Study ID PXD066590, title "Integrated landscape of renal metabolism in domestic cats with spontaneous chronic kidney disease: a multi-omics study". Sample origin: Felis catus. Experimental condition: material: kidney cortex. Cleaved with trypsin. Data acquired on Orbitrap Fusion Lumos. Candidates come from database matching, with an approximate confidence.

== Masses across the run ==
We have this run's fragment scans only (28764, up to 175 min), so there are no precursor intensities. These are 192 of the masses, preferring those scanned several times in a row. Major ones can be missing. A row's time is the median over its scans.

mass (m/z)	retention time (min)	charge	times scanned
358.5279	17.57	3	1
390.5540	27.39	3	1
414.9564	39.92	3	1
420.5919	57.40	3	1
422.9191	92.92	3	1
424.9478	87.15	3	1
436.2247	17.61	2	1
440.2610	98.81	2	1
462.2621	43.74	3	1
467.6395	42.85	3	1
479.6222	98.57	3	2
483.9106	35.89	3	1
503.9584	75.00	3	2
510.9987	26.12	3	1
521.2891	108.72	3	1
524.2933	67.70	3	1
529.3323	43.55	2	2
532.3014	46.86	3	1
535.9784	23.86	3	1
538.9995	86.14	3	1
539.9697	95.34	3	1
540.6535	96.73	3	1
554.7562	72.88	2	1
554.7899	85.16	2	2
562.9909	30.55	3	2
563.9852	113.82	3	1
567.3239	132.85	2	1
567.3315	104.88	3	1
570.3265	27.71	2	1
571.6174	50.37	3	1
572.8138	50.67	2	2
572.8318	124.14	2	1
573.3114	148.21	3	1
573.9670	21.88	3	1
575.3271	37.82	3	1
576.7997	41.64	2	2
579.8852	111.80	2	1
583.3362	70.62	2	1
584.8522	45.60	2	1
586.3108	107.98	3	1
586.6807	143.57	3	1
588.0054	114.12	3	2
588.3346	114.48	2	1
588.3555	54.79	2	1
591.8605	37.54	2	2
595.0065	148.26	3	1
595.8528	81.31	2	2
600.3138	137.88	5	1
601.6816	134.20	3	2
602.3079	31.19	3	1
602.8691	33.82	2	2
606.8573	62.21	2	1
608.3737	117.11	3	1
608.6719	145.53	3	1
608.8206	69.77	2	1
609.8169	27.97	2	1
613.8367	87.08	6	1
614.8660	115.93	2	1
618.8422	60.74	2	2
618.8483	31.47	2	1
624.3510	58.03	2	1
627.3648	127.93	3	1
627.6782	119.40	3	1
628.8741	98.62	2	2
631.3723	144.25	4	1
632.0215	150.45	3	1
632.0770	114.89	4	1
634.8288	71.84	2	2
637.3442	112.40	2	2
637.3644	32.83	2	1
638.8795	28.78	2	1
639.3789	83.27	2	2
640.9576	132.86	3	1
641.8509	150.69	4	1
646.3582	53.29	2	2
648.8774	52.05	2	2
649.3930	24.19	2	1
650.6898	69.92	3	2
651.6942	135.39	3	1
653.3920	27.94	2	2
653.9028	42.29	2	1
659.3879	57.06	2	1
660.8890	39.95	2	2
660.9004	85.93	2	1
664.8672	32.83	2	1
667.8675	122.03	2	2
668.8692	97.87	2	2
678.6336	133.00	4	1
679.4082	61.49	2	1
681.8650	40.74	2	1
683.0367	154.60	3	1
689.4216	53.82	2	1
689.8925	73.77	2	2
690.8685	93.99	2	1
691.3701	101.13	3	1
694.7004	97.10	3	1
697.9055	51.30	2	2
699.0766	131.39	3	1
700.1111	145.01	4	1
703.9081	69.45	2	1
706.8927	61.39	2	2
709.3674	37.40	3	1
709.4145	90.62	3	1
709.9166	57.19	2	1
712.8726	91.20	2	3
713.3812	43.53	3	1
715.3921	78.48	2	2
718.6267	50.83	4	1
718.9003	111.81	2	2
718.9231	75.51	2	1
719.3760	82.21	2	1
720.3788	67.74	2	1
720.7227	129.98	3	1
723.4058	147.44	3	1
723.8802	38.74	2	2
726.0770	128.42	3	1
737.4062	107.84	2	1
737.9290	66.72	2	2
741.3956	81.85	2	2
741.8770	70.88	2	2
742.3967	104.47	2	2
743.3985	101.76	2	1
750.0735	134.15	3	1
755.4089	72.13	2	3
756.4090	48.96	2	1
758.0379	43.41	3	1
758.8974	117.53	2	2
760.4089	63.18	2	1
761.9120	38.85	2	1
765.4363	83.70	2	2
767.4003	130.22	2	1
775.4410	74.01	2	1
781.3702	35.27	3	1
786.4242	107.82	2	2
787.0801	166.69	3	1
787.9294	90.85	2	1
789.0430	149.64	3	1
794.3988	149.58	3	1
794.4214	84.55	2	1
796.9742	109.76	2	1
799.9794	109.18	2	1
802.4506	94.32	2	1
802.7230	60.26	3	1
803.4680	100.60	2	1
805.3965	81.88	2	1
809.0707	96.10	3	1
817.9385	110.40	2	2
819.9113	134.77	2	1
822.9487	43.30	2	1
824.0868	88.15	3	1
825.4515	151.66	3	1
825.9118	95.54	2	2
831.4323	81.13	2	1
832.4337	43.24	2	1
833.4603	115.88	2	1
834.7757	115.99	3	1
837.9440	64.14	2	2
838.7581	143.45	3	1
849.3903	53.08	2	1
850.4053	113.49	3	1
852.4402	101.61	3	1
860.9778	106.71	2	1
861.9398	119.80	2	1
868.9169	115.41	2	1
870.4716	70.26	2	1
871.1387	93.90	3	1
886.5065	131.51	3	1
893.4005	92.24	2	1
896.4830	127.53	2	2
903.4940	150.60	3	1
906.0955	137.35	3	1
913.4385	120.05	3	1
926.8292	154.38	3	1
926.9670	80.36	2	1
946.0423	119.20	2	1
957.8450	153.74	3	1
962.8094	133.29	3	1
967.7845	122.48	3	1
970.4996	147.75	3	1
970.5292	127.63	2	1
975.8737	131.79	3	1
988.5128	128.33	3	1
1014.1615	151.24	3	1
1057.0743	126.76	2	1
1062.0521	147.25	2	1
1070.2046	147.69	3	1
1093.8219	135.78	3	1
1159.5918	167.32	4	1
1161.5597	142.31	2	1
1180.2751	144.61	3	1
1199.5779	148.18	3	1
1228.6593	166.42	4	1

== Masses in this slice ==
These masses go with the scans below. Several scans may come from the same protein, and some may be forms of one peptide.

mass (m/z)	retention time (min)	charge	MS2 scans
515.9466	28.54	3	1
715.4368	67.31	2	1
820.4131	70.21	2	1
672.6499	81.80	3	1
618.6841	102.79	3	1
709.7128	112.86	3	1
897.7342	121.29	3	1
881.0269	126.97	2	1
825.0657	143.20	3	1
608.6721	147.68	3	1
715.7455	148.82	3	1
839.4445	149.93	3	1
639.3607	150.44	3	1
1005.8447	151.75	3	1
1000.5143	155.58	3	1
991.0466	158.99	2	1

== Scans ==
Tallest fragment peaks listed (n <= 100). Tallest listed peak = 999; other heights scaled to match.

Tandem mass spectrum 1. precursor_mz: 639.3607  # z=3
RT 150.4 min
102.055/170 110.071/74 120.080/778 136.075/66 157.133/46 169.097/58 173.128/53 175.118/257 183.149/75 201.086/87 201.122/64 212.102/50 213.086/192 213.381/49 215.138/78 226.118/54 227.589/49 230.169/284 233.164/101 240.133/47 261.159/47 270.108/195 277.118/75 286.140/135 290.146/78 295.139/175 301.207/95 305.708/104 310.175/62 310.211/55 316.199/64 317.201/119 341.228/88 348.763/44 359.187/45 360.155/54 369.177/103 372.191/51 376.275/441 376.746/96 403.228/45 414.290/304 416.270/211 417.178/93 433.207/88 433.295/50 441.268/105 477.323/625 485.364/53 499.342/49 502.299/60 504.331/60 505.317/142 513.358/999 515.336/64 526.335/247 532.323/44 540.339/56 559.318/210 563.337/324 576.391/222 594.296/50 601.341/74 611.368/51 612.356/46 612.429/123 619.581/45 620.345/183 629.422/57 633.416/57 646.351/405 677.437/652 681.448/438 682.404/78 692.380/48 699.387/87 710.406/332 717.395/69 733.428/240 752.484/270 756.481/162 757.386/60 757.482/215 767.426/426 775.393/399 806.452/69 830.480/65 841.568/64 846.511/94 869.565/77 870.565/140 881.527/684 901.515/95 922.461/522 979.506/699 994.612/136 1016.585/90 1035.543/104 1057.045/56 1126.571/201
Ion assignments: y1 +R 175.12, y2 +D 290.15, y3 +I 403.23, y4 +V 502.30, y5 +G 559.32, y6 +S 646.35, y7 +E 775.39, y8 +F 922.46, y9 +L 1035.54, b1 +[+229.1629]-A 301.21, b2 +L 414.29, b3 +V 513.36, b5 +PA 681.45, b6 +A 752.48, b7 +E 881.53, b8 +L 994.61, y7-H2O 757.39, a3 485.36, int PAA 240.13, int LVP 310.21, int PAAE 369.18, imm. E 102.06, imm. F 120.08, cleaved tag 230.17
Call: [+229.1629]-ALVPAAELFESGVIDR
Confidence in the match: very strong
Source protein: Plectin (PYGM, A0ABI7VWS5)
Probably co-isolated: [+229.1629]-ALESSIAPIVIFASNR (3+, m/z 639.71): y5 594.30, b5 717.40, y7 806.45, b6 830.48, b7 901.52, y9 1016.59

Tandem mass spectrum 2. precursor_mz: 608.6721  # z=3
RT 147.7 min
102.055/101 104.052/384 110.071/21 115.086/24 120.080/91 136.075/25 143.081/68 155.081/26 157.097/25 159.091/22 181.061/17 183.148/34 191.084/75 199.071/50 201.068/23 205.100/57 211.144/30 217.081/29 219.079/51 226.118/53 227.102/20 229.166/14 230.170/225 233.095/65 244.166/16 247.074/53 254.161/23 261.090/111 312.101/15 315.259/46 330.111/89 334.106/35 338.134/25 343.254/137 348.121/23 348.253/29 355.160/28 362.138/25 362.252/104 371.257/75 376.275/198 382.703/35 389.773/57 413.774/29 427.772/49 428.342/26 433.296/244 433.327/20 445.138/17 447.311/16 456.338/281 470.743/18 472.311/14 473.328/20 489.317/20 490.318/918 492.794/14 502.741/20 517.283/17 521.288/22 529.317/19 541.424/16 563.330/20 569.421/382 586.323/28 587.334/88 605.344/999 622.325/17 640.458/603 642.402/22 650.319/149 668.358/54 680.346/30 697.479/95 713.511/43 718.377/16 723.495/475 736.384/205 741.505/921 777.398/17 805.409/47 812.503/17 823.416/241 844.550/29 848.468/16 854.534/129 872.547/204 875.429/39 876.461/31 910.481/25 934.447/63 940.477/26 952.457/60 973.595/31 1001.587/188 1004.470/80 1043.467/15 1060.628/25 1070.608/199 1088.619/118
Ion assignments: no ion series assigned
Call: unknown

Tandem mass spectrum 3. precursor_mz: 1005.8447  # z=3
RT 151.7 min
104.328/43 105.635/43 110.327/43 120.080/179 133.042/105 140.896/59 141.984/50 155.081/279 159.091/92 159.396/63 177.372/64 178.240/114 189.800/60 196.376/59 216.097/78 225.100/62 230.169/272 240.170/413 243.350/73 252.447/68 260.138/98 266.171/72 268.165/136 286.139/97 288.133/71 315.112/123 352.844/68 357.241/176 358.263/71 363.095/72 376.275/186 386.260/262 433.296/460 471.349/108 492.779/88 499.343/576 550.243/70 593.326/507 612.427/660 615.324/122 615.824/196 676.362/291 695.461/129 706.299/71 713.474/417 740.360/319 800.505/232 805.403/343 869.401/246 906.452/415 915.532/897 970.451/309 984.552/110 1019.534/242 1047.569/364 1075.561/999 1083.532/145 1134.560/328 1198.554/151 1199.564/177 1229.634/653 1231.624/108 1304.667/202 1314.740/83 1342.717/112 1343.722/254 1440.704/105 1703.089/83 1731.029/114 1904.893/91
Ion assignments: y1 +K[+229.1629] 376.28, y2 +G 433.30, y3 +C[+57.0215] 593.33, y4 +M[+15.9949] 740.36, y5 +E 869.40, y6 +T 970.45, y7 +L 1083.53, y8 +D 1198.55, b2 +[+229.1629]-GV 386.26, b3 +I 499.34, b4 +L 612.43, b5 +T 713.47, b6 +S 800.51, b7 +D 915.53, b8 +C[+57.0215] 1075.56, b10 +PG 1229.63, b11 +I 1342.72, y4-CH4SO 676.36, y5-CH4SO 805.40, y6-CH4SO 906.45, y7-CH4SO 1019.53, y8-CH4SO 1134.56, y10-CH4SO 1304.67, b5-H2O 695.46, a2 358.26, a3 471.35, a8 1047.57, int PG 155.08, int SAG 216.10, int PGI 268.17, int GLD 286.14, int C[+57.0215]PG 315.11, int SDC[+57.0215] 363.10, imm. F 120.08, imm. C(cam) 133.04, cleaved tag 230.17, y8 13C 1199.56
Call: [+229.1629]-GVILTSDC[+57.0215]PGIFSAGLDLTEM[+15.9949]C[+57.0215]GK[+229.1629]
Confidence in the match: very strong
Source protein: Enoyl-CoA delta isomerase 1 (ECI1, A0ABI7WFY7)

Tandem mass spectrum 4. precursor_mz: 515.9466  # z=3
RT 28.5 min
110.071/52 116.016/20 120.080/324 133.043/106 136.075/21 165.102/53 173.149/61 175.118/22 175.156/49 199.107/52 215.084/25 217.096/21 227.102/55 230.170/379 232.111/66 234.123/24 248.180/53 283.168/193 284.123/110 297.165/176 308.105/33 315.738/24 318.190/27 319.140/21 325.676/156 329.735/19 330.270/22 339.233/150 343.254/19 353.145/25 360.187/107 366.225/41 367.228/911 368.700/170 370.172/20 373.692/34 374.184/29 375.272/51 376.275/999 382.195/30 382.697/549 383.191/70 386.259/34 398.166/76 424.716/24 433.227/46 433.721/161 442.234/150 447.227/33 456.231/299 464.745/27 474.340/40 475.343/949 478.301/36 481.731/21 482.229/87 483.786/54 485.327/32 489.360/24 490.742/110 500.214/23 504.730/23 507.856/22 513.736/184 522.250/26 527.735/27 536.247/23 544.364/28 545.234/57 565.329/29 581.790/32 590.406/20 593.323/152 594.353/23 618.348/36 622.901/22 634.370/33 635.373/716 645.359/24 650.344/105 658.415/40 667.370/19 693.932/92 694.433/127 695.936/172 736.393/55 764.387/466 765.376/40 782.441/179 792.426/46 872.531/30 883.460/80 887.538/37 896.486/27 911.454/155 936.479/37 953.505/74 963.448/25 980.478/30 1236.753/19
Ion assignments: y1 +K[+229.1629] 376.28, y2 +V 475.34, y3 +C[+57.0215] 635.37, y3 2+ 318.19, y4 +F 782.44, y5 +N 896.49, y6 +G 953.51, b1 +[+229.1629]-H 367.23, b3 +PE 593.32, b3 2+ 297.17, b4 +G 650.34, b4 2+ 325.68, b5 +N 764.39, b5 2+ 382.70, b6 +F 911.45, b6 2+ 456.23, b7 2+ +C[+57.0215] 536.25, y3-NH3 618.35, y6-NH3 936.48, y8-NH3 2+ 581.79, b5-H2O 2+ 373.69, b5-NH3 2+ 374.18, b6-H2O 2+ 447.23, b7-NH3 2+ 527.74, a1 339.23, a3 565.33, a5 736.39, a6 883.46, int PE-CO 199.11, int PE 227.10, int PEG 284.12, int FC[+57.0215] 308.11, int GNF 319.14, int PEGN 398.17, int PEGNF 545.23, imm. H 110.07, imm. F 120.08, imm. C(cam) 133.04, cleaved tag 230.17
Call: [+229.1629]-HPEGNFC[+57.0215]VK[+229.1629]
Confidence in the match: very strong
Source protein: alcohol dehydrogenase (ADH1C, A0ABI7ZWV5)

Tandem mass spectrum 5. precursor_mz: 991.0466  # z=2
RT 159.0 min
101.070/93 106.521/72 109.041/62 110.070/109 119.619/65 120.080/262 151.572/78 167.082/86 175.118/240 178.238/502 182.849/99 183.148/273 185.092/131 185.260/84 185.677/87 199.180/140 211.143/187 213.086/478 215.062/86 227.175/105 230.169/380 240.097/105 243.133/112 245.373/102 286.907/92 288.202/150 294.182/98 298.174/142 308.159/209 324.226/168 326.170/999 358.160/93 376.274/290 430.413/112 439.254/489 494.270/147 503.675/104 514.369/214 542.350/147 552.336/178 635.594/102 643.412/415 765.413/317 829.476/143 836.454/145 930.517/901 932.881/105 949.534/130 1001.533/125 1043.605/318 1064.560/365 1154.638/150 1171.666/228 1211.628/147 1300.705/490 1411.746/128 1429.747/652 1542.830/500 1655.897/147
Ion assignments: y1 +R 175.12, y2 +I 288.20, y4 +IL 514.37, y5 +E 643.41, y7 +AD 829.48, y8 +T 930.52, y9 +L 1043.61, y10 +Q 1171.67, y11 +E 1300.71, y12 +E 1429.75, y13 +L 1542.83, b2 +DP 213.09, b3 +L 326.17, b4 +L 439.25, b5 +L 552.34, y10-NH3 1154.64, y12-H2O 1411.75, b3-H2O 308.16, a2 185.09, a3 298.17, int PL-CO 183.15, int LL-CO 199.18, int PL 211.14, int LL 227.18, int LE 243.13, int PLL 324.23, int DEI 358.16, imm. Q 101.07
Call: DPLLLEEQLTADEILIR
Confidence in the match: very strong
Source protein: Glutaryl-CoA dehydrogenase, mitochondrial (GCDH, A0ABI8ART4)

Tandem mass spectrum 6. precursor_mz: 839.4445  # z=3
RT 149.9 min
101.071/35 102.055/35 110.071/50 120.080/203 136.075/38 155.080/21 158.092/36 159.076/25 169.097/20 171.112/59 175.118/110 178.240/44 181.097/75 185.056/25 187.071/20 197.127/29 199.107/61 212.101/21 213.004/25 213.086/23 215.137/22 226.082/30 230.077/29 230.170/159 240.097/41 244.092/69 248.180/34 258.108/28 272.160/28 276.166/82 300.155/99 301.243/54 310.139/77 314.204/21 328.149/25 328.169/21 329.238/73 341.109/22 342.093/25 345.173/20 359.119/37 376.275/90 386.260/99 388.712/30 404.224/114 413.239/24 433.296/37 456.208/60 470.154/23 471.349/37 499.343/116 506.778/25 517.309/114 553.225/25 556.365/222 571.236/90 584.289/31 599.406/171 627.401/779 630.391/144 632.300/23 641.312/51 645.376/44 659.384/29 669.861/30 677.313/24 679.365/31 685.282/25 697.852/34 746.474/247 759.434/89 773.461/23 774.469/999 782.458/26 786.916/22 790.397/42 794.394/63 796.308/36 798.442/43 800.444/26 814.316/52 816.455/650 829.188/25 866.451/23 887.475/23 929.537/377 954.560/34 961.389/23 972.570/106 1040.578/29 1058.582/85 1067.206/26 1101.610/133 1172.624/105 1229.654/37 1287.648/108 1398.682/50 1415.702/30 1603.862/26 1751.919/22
Ion assignments: y1 +R 175.12, y2 +T 276.17, y3 +Q 404.22, y4 +L 517.31, y5 +L 630.39, y6 +E 759.43, y7 +G 816.46, y8 +I 929.54, y9 +E 1058.58, y10 +N 1172.62, y11 +D 1287.65, y12 +Q 1415.70, b1 +[+229.1629]-V 329.24, b2 +G 386.26, b3 +I 499.34, b4 +G 556.37, b5 +A 627.40, b6 +F 774.47, b8 +PT 972.57, b9 +E 1101.61, y1-NH3 158.09, y7-H2O 798.44, y9-H2O 1040.58, y12-NH3 1398.68, b8-H2O 954.56, a1 301.24, a3 471.35, a5 599.41, a6 746.47, int GE-CO 159.08, int GI 171.11, int PT-H2O 181.10, int GE 187.07, int PT 199.11, int DN 230.08, int EQ-H2O 240.10, int QD 244.09, int EQ 258.11, int EIG 300.16, int PTE-H2O 310.14, int PTE 328.15, int DNE-H2O 341.11, int DNE 359.12, int IGEL 413.24, int PTEQ 456.21, int PTEQD 571.24, imm. Q 101.07, imm. E 102.06, imm. F 120.08, cleaved tag 230.17
Call: [+229.1629]-VGIGAFPTEQDNEIGELLQTR
Confidence in the match: very strong
Source protein: Adenylosuccinate synthetase isozyme 2 (ADSS2, A0ABI7WL55)

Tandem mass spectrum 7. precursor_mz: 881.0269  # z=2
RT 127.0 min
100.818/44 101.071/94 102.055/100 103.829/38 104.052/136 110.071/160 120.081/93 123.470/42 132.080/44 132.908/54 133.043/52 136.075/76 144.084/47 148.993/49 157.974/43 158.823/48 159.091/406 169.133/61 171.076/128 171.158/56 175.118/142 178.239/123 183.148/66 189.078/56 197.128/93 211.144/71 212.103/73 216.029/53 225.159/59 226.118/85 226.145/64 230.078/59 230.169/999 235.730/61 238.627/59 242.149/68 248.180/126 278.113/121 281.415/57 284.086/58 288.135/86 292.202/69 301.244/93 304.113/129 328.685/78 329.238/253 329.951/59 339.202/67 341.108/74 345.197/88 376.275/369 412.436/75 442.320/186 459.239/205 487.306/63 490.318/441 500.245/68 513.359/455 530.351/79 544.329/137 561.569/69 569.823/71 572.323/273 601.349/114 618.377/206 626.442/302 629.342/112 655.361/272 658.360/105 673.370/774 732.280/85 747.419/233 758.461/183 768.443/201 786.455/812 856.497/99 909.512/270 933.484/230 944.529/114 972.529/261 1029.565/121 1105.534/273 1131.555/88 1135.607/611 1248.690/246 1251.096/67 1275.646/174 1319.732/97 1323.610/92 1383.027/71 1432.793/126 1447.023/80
Ion assignments: y1 +R 175.12, y9 909.51, y11 +PE 1135.61, y12 +L 1248.69, y13 +A 1319.73, b1 +[+229.1629]-V 329.24, b2 +L 442.32, b3 +A 513.36, b4 +L 626.44, a1 301.24, imm. E 102.06, cleaved tag 230.17
Call: [+229.1629]-VLALPEPSPAAPTLR
Confidence in the match: strong
Source protein: Plectin (PYGM, A0ABI7VWS5)
Probably co-isolated: [+229.1629]-DNLTLWTSDMQGDGEEQNK[+229.1629] (3+, m/z 880.43): y1 376.28, b2 459.24, y2 490.32, b3 572.32, y3 618.38, b4 673.37, y4 747.42, b5 786.46, y6 933.48, b6 972.53, y8 1105.53, b9 1275.65

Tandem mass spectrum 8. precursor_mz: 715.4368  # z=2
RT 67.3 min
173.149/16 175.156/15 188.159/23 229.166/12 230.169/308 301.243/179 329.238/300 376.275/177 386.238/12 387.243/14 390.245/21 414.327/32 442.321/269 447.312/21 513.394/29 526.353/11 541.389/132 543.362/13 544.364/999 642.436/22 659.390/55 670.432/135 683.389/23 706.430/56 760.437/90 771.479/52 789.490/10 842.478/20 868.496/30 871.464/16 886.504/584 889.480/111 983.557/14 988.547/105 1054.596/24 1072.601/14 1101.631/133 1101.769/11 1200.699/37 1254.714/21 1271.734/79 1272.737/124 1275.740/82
Ion assignments: y1 +K[+229.1629] 376.28, y2 +A 447.31, y3 +P 544.36, y4 +D 659.39, y5 +T 760.44, y6 +E 889.48, y7 +V 988.55, y8 +L 1101.63, b1 +[+229.1629]-V 329.24, b2 +L 442.32, b3 +V 541.39, b4 +E 670.43, b5 +T 771.48, b6 +D 886.50, b7 +P 983.56, b8 +A 1054.60, y3-H2O 526.35, y6-H2O 871.46, b6-H2O 868.50, a1 301.24, a2 414.33, a3 513.39, a4 642.44, precursor-H2O 2+ 706.43, cleaved tag 230.17
Call: [+229.1629]-VLVETDPAK[+229.1629]
Confidence in the match: very strong
Source protein: Enoyl-CoA delta isomerase 1 (ECI1, A0ABI7WFY7)

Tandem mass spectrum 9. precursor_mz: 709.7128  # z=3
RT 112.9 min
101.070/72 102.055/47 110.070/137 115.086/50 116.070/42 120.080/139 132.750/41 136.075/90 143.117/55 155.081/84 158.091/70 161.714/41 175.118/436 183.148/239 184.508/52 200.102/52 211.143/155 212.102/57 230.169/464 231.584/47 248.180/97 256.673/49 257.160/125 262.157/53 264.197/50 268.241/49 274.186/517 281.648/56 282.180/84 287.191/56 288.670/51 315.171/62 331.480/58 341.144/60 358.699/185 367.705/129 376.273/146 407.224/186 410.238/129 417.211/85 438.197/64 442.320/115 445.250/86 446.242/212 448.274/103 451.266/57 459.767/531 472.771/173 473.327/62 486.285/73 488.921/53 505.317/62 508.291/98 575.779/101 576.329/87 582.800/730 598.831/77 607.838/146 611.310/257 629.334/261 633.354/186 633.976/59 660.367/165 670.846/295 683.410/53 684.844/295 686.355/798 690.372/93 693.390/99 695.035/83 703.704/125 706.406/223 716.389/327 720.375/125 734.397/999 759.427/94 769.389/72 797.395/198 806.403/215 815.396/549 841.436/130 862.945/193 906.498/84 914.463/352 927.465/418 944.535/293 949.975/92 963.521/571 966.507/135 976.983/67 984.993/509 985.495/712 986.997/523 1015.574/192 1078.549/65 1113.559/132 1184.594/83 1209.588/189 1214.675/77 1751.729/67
Ion assignments: y1 +R 175.12, y2 +V 274.19, y6 660.37, y7 +V 759.43, y8 +F 906.50, y9 +G 963.52, y10 +D 1078.55, y11 +M 1209.59, y13 2+ +K[+229.1629]D 841.44, b2 +[+229.1629]-TD 446.24, b4 2+ +K[+229.1629]D 459.77, b6 2+ +MD 582.80, b7 2+ +G 611.31, b8 2+ +F 684.84, b11 2+ +VSG 806.40, b12 2+ +L 862.95, b13 2+ +E 927.47, y1-NH3 158.09, y2-NH3 257.16, b11-H2O 2+ 797.40, precursor-H2O 3+ 703.70, imm. E 102.06, imm. F 120.08, cleaved tag 230.17
Call: [+229.1629]-TDK[+229.1629]DMDGFVSGLEVR
Confidence in the match: very strong
Source protein: Epidermal growth factor receptor pathway substrate 15 (EPS15, A0ABI7YZM7)

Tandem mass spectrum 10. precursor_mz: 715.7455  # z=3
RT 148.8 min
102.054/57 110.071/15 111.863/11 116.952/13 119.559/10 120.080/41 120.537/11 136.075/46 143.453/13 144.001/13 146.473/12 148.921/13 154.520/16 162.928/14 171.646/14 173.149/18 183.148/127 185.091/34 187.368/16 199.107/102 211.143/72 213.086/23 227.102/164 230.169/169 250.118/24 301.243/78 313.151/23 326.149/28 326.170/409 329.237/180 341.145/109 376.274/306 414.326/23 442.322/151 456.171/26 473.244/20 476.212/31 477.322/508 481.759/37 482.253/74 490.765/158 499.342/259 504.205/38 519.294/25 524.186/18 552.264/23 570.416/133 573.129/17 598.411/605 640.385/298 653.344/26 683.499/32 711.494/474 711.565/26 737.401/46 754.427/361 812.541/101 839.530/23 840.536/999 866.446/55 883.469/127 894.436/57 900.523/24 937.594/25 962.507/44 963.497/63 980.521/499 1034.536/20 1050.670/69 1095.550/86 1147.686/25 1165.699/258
Ion assignments: y1 +K[+229.1629] 376.27, y2 +T 477.32, y3 +Y 640.39, y4 +N 754.43, y5 +E 883.47, y6 +P 980.52, y6 2+ 490.77, y7 +D 1095.55, y9 2+ +PL 653.34, b1 +[+229.1629]-V 329.24, b2 +I 442.32, b3 +G 499.34, b4 +V 598.41, b5 +L 711.49, b6 +E 840.54, b7 +P 937.59, b8 +L 1050.67, b9 +D 1165.70, y4-NH3 737.40, y5-NH3 866.45, y6-H2O 962.51, y6-NH3 963.50, y6-H2O 2+ 481.76, y6-NH3 2+ 482.25, b9-H2O 1147.69, a1 301.24, a2 414.33, a4 570.42, a5 683.50, a6 812.54, int PL-CO 183.15, int DP-CO 185.09, int EP-CO 199.11, int PL 211.14, int DP 213.09, int EP 227.10, int PLD 326.17, int PEN 341.15, int DPEN 456.17, int PENY 504.21, int PLDPE 552.26, imm. E 102.05, imm. Y 136.08, cleaved tag 230.17
Call: [+229.1629]-VIGVLEPLDPENYTK[+229.1629]
Confidence in the match: very strong
Source protein: Elongation factor G, mitochondrial (GFM1, A0ABI7WXX5)

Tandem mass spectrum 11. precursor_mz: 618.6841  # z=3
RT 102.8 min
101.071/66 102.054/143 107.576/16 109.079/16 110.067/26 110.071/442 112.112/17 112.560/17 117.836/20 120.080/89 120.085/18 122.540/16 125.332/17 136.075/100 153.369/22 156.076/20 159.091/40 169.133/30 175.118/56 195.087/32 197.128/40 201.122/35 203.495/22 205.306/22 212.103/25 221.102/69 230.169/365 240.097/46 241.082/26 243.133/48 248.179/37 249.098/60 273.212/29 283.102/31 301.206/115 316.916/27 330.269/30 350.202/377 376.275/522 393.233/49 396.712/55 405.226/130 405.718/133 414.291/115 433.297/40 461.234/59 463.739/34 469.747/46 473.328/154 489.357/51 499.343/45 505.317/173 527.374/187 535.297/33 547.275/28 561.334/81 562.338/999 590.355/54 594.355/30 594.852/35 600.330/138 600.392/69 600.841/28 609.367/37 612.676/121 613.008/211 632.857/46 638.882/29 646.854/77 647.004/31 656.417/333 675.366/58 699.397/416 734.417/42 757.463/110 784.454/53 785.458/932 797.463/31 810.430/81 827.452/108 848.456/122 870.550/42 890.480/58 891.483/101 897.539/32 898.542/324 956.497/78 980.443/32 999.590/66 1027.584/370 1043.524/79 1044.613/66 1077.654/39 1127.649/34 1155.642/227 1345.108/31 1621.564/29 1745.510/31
Ion assignments: y1 +K[+229.1629] 376.28, y2 +E 505.32, y3 +G 562.34, y4 +H 699.40, y4 2+ 350.20, y5 +Q 827.45, y6 +E 956.50, y7 2+ +I 535.30, b1 +[+229.1629]-A 301.21, b2 +L 414.29, b3 +L 527.37, b4 +E 656.42, b5 +E 785.46, b6 +I 898.54, b7 +E 1027.58, b8 +Q 1155.64, b9 2+ +H 646.85, b10 2+ +G 675.37, y5-NH3 810.43, y5-H2O 2+ 405.23, y5-NH3 2+ 405.72, y6-H2O 2+ 469.75, a1 273.21, a5 757.46, a6 870.55, a7 999.59, a8 1127.65, precursor-H2O 3+ 612.68, precursor-NH3 3+ 613.01, int HG 195.09, int LE 243.13, imm. Q 101.07, imm. E 102.05, imm. H 110.07, cleaved tag 230.17
Call: [+229.1629]-ALLEEIEQHGEK[+229.1629]
Confidence in the match: very strong
Source protein: Plectin (PYGM, A0ABI7VWS5)

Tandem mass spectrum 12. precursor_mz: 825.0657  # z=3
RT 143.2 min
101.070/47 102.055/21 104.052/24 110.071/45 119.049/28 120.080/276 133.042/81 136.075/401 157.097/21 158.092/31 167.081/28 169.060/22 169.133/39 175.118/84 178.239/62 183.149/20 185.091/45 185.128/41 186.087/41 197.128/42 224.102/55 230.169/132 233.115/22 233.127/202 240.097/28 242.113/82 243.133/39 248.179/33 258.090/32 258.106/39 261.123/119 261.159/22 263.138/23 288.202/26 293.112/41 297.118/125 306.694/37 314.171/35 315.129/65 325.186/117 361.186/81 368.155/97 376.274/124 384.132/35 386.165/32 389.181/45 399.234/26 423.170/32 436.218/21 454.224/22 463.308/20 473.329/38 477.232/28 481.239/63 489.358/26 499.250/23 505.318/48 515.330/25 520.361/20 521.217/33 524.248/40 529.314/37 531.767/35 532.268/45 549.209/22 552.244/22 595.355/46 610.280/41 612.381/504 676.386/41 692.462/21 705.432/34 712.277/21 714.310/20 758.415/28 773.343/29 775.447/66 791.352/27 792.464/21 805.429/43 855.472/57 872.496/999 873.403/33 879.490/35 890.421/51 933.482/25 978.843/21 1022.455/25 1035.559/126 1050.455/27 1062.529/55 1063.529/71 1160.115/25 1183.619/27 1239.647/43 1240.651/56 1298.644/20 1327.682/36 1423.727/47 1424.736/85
Ion assignments: y1 +R 175.12, y2 +I 288.20, y4 +VQ 515.33, y5 +P 612.38, y5 2+ 306.69, y6 +Y 775.45, y7 +P 872.50, y8 +Y 1035.56, y10 +GF 1239.65, y12 +PS 1423.73, b3 +EGQ 315.13, b4 +A 386.17, b5 +L 499.25, b7 +EY 791.35, b8 +V 890.42, b9 +C[+57.0215] 1050.46, y1-NH3 158.09, y3-NH3 399.23, y5-NH3 595.36, y6-NH3 758.42, y7-NH3 855.47, b2-H2O 169.06, b3-H2O 297.12, b4-H2O 368.16, b5-H2O 481.24, b6-H2O 610.28, b7-H2O 773.34, b8-NH3 873.40, a1 102.06, a9 1022.46, int PS-CO 157.10, int PS-H2O 167.08, int PV-CO 169.13, int PS 185.09, int AL 185.13, int GQ 186.09, int PV 197.13, int PSG-H2O 224.10, int YP-CO 233.13, int PSG 242.11, int LE 243.13, int C[+57.0215]P 258.09, int YP 261.12, int YV 263.14, int EY 293.11, int ALE 314.17, int PVQ 325.19, int PSGF 389.18, int YVC[+57.0215] 423.17, int ALEY 477.23, int PSGFY 552.24, imm. Q 101.07, imm. F 120.08, imm. C(cam) 133.04, imm. Y 136.08, y10 13C 1240.65
Call: EGQALEYVC[+57.0215]PSGFYPYPVQIR
Confidence in the match: very strong
Source protein: Complement factor B (CFB, A0ABI7YSR0)

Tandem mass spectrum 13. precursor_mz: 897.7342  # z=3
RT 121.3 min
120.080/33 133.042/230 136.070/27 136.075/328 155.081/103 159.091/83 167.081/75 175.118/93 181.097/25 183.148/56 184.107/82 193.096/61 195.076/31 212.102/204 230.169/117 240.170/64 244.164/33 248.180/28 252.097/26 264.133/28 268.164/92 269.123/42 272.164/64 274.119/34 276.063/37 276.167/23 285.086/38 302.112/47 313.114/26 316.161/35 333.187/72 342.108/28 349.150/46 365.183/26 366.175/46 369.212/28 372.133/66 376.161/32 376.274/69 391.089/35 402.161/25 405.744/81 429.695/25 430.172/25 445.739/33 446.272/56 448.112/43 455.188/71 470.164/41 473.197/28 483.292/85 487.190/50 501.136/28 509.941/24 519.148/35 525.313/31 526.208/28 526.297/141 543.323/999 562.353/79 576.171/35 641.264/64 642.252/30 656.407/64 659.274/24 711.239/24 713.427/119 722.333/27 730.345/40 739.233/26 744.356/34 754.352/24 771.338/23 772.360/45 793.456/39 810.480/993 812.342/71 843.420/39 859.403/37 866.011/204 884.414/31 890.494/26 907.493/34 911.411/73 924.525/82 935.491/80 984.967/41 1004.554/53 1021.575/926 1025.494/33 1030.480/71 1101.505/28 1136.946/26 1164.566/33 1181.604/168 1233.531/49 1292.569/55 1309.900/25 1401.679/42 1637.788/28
Ion assignments: y1 +R 175.12, y2 +T 276.17, y3 +G 333.19, y4 +L 446.27, y5 +P 543.32, y5 2+ 272.16, y6 +I 656.41, y7 +G 713.43, y8 +P 810.48, y8 2+ 405.74, y9 +N 924.53, y10 +P 1021.58, y11 +C[+57.0215] 1181.60, y13 +GY 1401.68, b2 +WD 302.11, b4 +GQ 487.19, b6 +TA 659.27, b7 +I 772.36, y3-NH3 316.16, y5-H2O 525.31, y5-NH3 526.30, y8-NH3 793.46, y9-NH3 907.49, y10-NH3 1004.55, b4-NH3 470.16, b6-H2O 641.26, b6-NH3 642.25, b7-H2O 754.35, a2 274.12, int PG 155.08, int PN-CO 184.11, int PN 212.10, int PGI 268.16, int NPG 269.12, int C[+57.0215]D 276.06, int GAGY 349.15, int PNPG 366.18, int PLGT 369.21, int C[+57.0215]PN 372.13, int C[+57.0215]DD 391.09, int DGQT 402.16, int C[+57.0215]DDG 448.11, imm. C(cam) 133.04, imm. Y 136.08, imm. W 159.09
Call: WDGQTAIC[+57.0215]DDGAGYC[+57.0215]PNPGIPLGTR
Confidence in the match: very strong
Source protein: Complement factor B (CFB, A0ABI7YSR0)

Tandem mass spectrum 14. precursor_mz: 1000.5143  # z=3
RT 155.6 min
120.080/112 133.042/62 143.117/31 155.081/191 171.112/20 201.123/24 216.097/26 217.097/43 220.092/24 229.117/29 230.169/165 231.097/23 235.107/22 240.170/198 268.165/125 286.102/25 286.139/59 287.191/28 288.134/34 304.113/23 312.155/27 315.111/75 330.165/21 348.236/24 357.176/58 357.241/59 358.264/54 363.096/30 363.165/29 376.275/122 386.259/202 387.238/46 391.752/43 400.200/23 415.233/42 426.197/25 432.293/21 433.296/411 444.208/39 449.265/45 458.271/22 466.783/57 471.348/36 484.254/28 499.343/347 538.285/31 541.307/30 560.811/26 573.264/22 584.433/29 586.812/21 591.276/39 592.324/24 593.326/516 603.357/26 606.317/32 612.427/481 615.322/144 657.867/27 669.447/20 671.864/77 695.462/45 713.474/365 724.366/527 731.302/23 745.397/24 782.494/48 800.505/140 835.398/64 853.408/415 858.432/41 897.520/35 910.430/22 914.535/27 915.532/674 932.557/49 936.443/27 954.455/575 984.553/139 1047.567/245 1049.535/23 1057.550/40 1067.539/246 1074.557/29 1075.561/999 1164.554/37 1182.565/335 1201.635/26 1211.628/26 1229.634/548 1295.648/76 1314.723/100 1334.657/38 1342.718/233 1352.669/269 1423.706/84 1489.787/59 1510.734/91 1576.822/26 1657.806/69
Relative to scan 3, the neutral mass is about 15.99 Da lighter. Recurring here: that scan's b6, b7, b8, b10, b11, y1, y2 and y3. Shifted by that mass: that scan's y4 to 724.37, y5 to 853.41, y6 to 954.46, y7 to 1067.54, y8 to 1182.57.
Ion assignments: y1 +K[+229.1629] 376.28, y2 +G 433.30, y3 +C[+57.0215] 593.33, y4 +M 724.37, y5 +E 853.41, y6 +T 954.46, y7 +L 1067.54, y8 +D 1182.57, y9 +L 1295.65, y10 +G 1352.67, y11 +A 1423.71, y12 +S 1510.73, y13 +F 1657.81, b1 +[+229.1629]-G 287.19, b2 +V 386.26, b3 +I 499.34, b4 +L 612.43, b5 +T 713.47, b6 +S 800.51, b7 +D 915.53, b8 +C[+57.0215] 1075.56, b10 +PG 1229.63, b11 +I 1342.72, b12 +F 1489.79, b13 +S 1576.82, y5-H2O 835.40, y6-H2O 936.44, y7-H2O 1049.54, y8-H2O 1164.55, y10-H2O 1334.66, b5-H2O 695.46, b6-H2O 782.49, b7-H2O 897.52, b8-H2O 1057.55, b10-H2O 1211.63, a2 358.26, a3 471.35, a4 584.43, a8 1047.57, a10 1201.64, a11 1314.72, int GI-CO 143.12, int PG 155.08, int GI 171.11, int LD-CO 201.12, int SAG 216.10, int FS-H2O 217.10, int LD 229.12, int TE 231.10, int FS 235.11, int PGI 268.17, int TSD-H2O 286.10, int GLD 286.14, int TSD 304.11, int DLT-H2O 312.16, int C[+57.0215]PG 315.11, int DLT 330.17, int AGLD 357.18, int SDC[+57.0215] 363.10, int FSAG 363.17, int PGIF 415.23, imm. F 120.08, imm. C(cam) 133.04, cleaved tag 230.17
Call: [+229.1629]-GVILTSDC[+57.0215]PGIFSAGLDLTEMC[+57.0215]GK[+229.1629]
Confidence in the match: very strong
Source protein: Enoyl-CoA delta isomerase 1 (ECI1, A0ABI7WFY7)

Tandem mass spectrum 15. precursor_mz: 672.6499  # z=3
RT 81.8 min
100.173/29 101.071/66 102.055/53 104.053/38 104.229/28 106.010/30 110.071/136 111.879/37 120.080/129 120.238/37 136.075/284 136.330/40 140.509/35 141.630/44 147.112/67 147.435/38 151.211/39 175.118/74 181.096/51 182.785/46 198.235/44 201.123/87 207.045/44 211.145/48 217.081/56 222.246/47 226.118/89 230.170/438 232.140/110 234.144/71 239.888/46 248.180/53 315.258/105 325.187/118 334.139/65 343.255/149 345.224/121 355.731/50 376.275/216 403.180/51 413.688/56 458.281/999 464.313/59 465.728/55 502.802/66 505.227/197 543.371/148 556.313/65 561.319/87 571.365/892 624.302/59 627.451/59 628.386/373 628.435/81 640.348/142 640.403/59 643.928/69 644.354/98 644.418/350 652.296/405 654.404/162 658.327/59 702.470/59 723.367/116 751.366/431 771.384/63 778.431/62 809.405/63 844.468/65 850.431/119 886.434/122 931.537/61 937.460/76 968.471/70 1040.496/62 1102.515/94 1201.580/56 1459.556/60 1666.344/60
Ion assignments: y1 +R 175.12, y2 +G 232.14, y3 +I 345.22, b2 +[+229.1629]-DC[+57.0215] 505.23, b3 +F 652.30, b4 +V 751.37, b5 +V 850.43, b6 +S 937.46, y7-NH3 2+ 403.18, y9-CH4SO 886.43, y11-CH4SO 1102.52, y12-CH4SO 1201.58, a3 624.30, a4 723.37, imm. E 102.06, imm. M 104.05, imm. F 120.08, cleaved tag 230.17
Call: [+229.1629]-DC[+57.0215]FVVSEGANTM[+15.9949]DIGR
Confidence in the match: very strong
Source protein: 2-hydroxyacyl-CoA lyase (HACL1, A0ABI7ZXF7)

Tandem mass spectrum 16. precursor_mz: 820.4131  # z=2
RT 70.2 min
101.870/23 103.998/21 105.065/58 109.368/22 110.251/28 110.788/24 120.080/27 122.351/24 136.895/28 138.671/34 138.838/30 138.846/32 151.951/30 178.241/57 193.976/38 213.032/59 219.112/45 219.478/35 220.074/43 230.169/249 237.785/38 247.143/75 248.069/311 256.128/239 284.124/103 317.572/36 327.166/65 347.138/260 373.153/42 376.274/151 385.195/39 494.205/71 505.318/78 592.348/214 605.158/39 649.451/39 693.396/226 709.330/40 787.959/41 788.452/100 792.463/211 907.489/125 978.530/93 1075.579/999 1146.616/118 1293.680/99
Ion assignments: no ion series assigned
Call: unknown

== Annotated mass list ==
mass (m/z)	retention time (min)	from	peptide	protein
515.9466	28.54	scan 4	[+229.1629]-HPEGNFC[+57.0215]VK[+229.1629]	ADH1C
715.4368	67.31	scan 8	[+229.1629]-VLVETDPAK[+229.1629]	ECI1
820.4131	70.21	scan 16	unlabelled	-
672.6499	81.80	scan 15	[+229.1629]-DC[+57.0215]FVVSEGANTM[+15.9949]DIGR	HACL1
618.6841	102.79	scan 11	[+229.1629]-ALLEEIEQHGEK[+229.1629]	PYGM
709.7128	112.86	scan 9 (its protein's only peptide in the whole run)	[+229.1629]-TDK[+229.1629]DMDGFVSGLEVR	EPS15 (rests on one peptide)
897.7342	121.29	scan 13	WDGQTAIC[+57.0215]DDGAGYC[+57.0215]PNPGIPLGTR	CFB
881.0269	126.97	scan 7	[+229.1629]-VLALPEPSPAAPTLR	PYGM
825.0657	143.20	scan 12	EGQALEYVC[+57.0215]PSGFYPYPVQIR	CFB
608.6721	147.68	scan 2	unlabelled	-
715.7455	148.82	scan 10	[+229.1629]-VIGVLEPLDPENYTK[+229.1629]	GFM1
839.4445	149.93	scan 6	[+229.1629]-VGIGAFPTEQDNEIGELLQTR	ADSS2
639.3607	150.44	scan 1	[+229.1629]-ALVPAAELFESGVIDR	PYGM
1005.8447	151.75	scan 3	[+229.1629]-GVILTSDC[+57.0215]PGIFSAGLDLTEM[+15.9949]C[+57.0215]GK[+229.1629]	ECI1
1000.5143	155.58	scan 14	[+229.1629]-GVILTSDC[+57.0215]PGIFSAGLDLTEMC[+57.0215]GK[+229.1629]	ECI1
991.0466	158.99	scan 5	DPLLLEEQLTADEILIR	GCDH

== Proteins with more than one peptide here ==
- Scans 1, 7 and 11: 3 peptides of Plectin (PYGM, A0ABI7VWS5). These scans cover residues 1091-1105, 1294-1305 and 3020-3035 of its 4588 residues.
- Scans 3, 8 and 14: 2 peptides of Enoyl-CoA delta isomerase 1 (ECI1, A0ABI7WFY7). These scans cover residues 177-185 and 223-246 of its 432 residues.
- Scans 12 and 13: 2 peptides of Complement factor B (CFB, A0ABI7YSR0). These scans cover residues 54-74 and 151-175 of its 767 residues.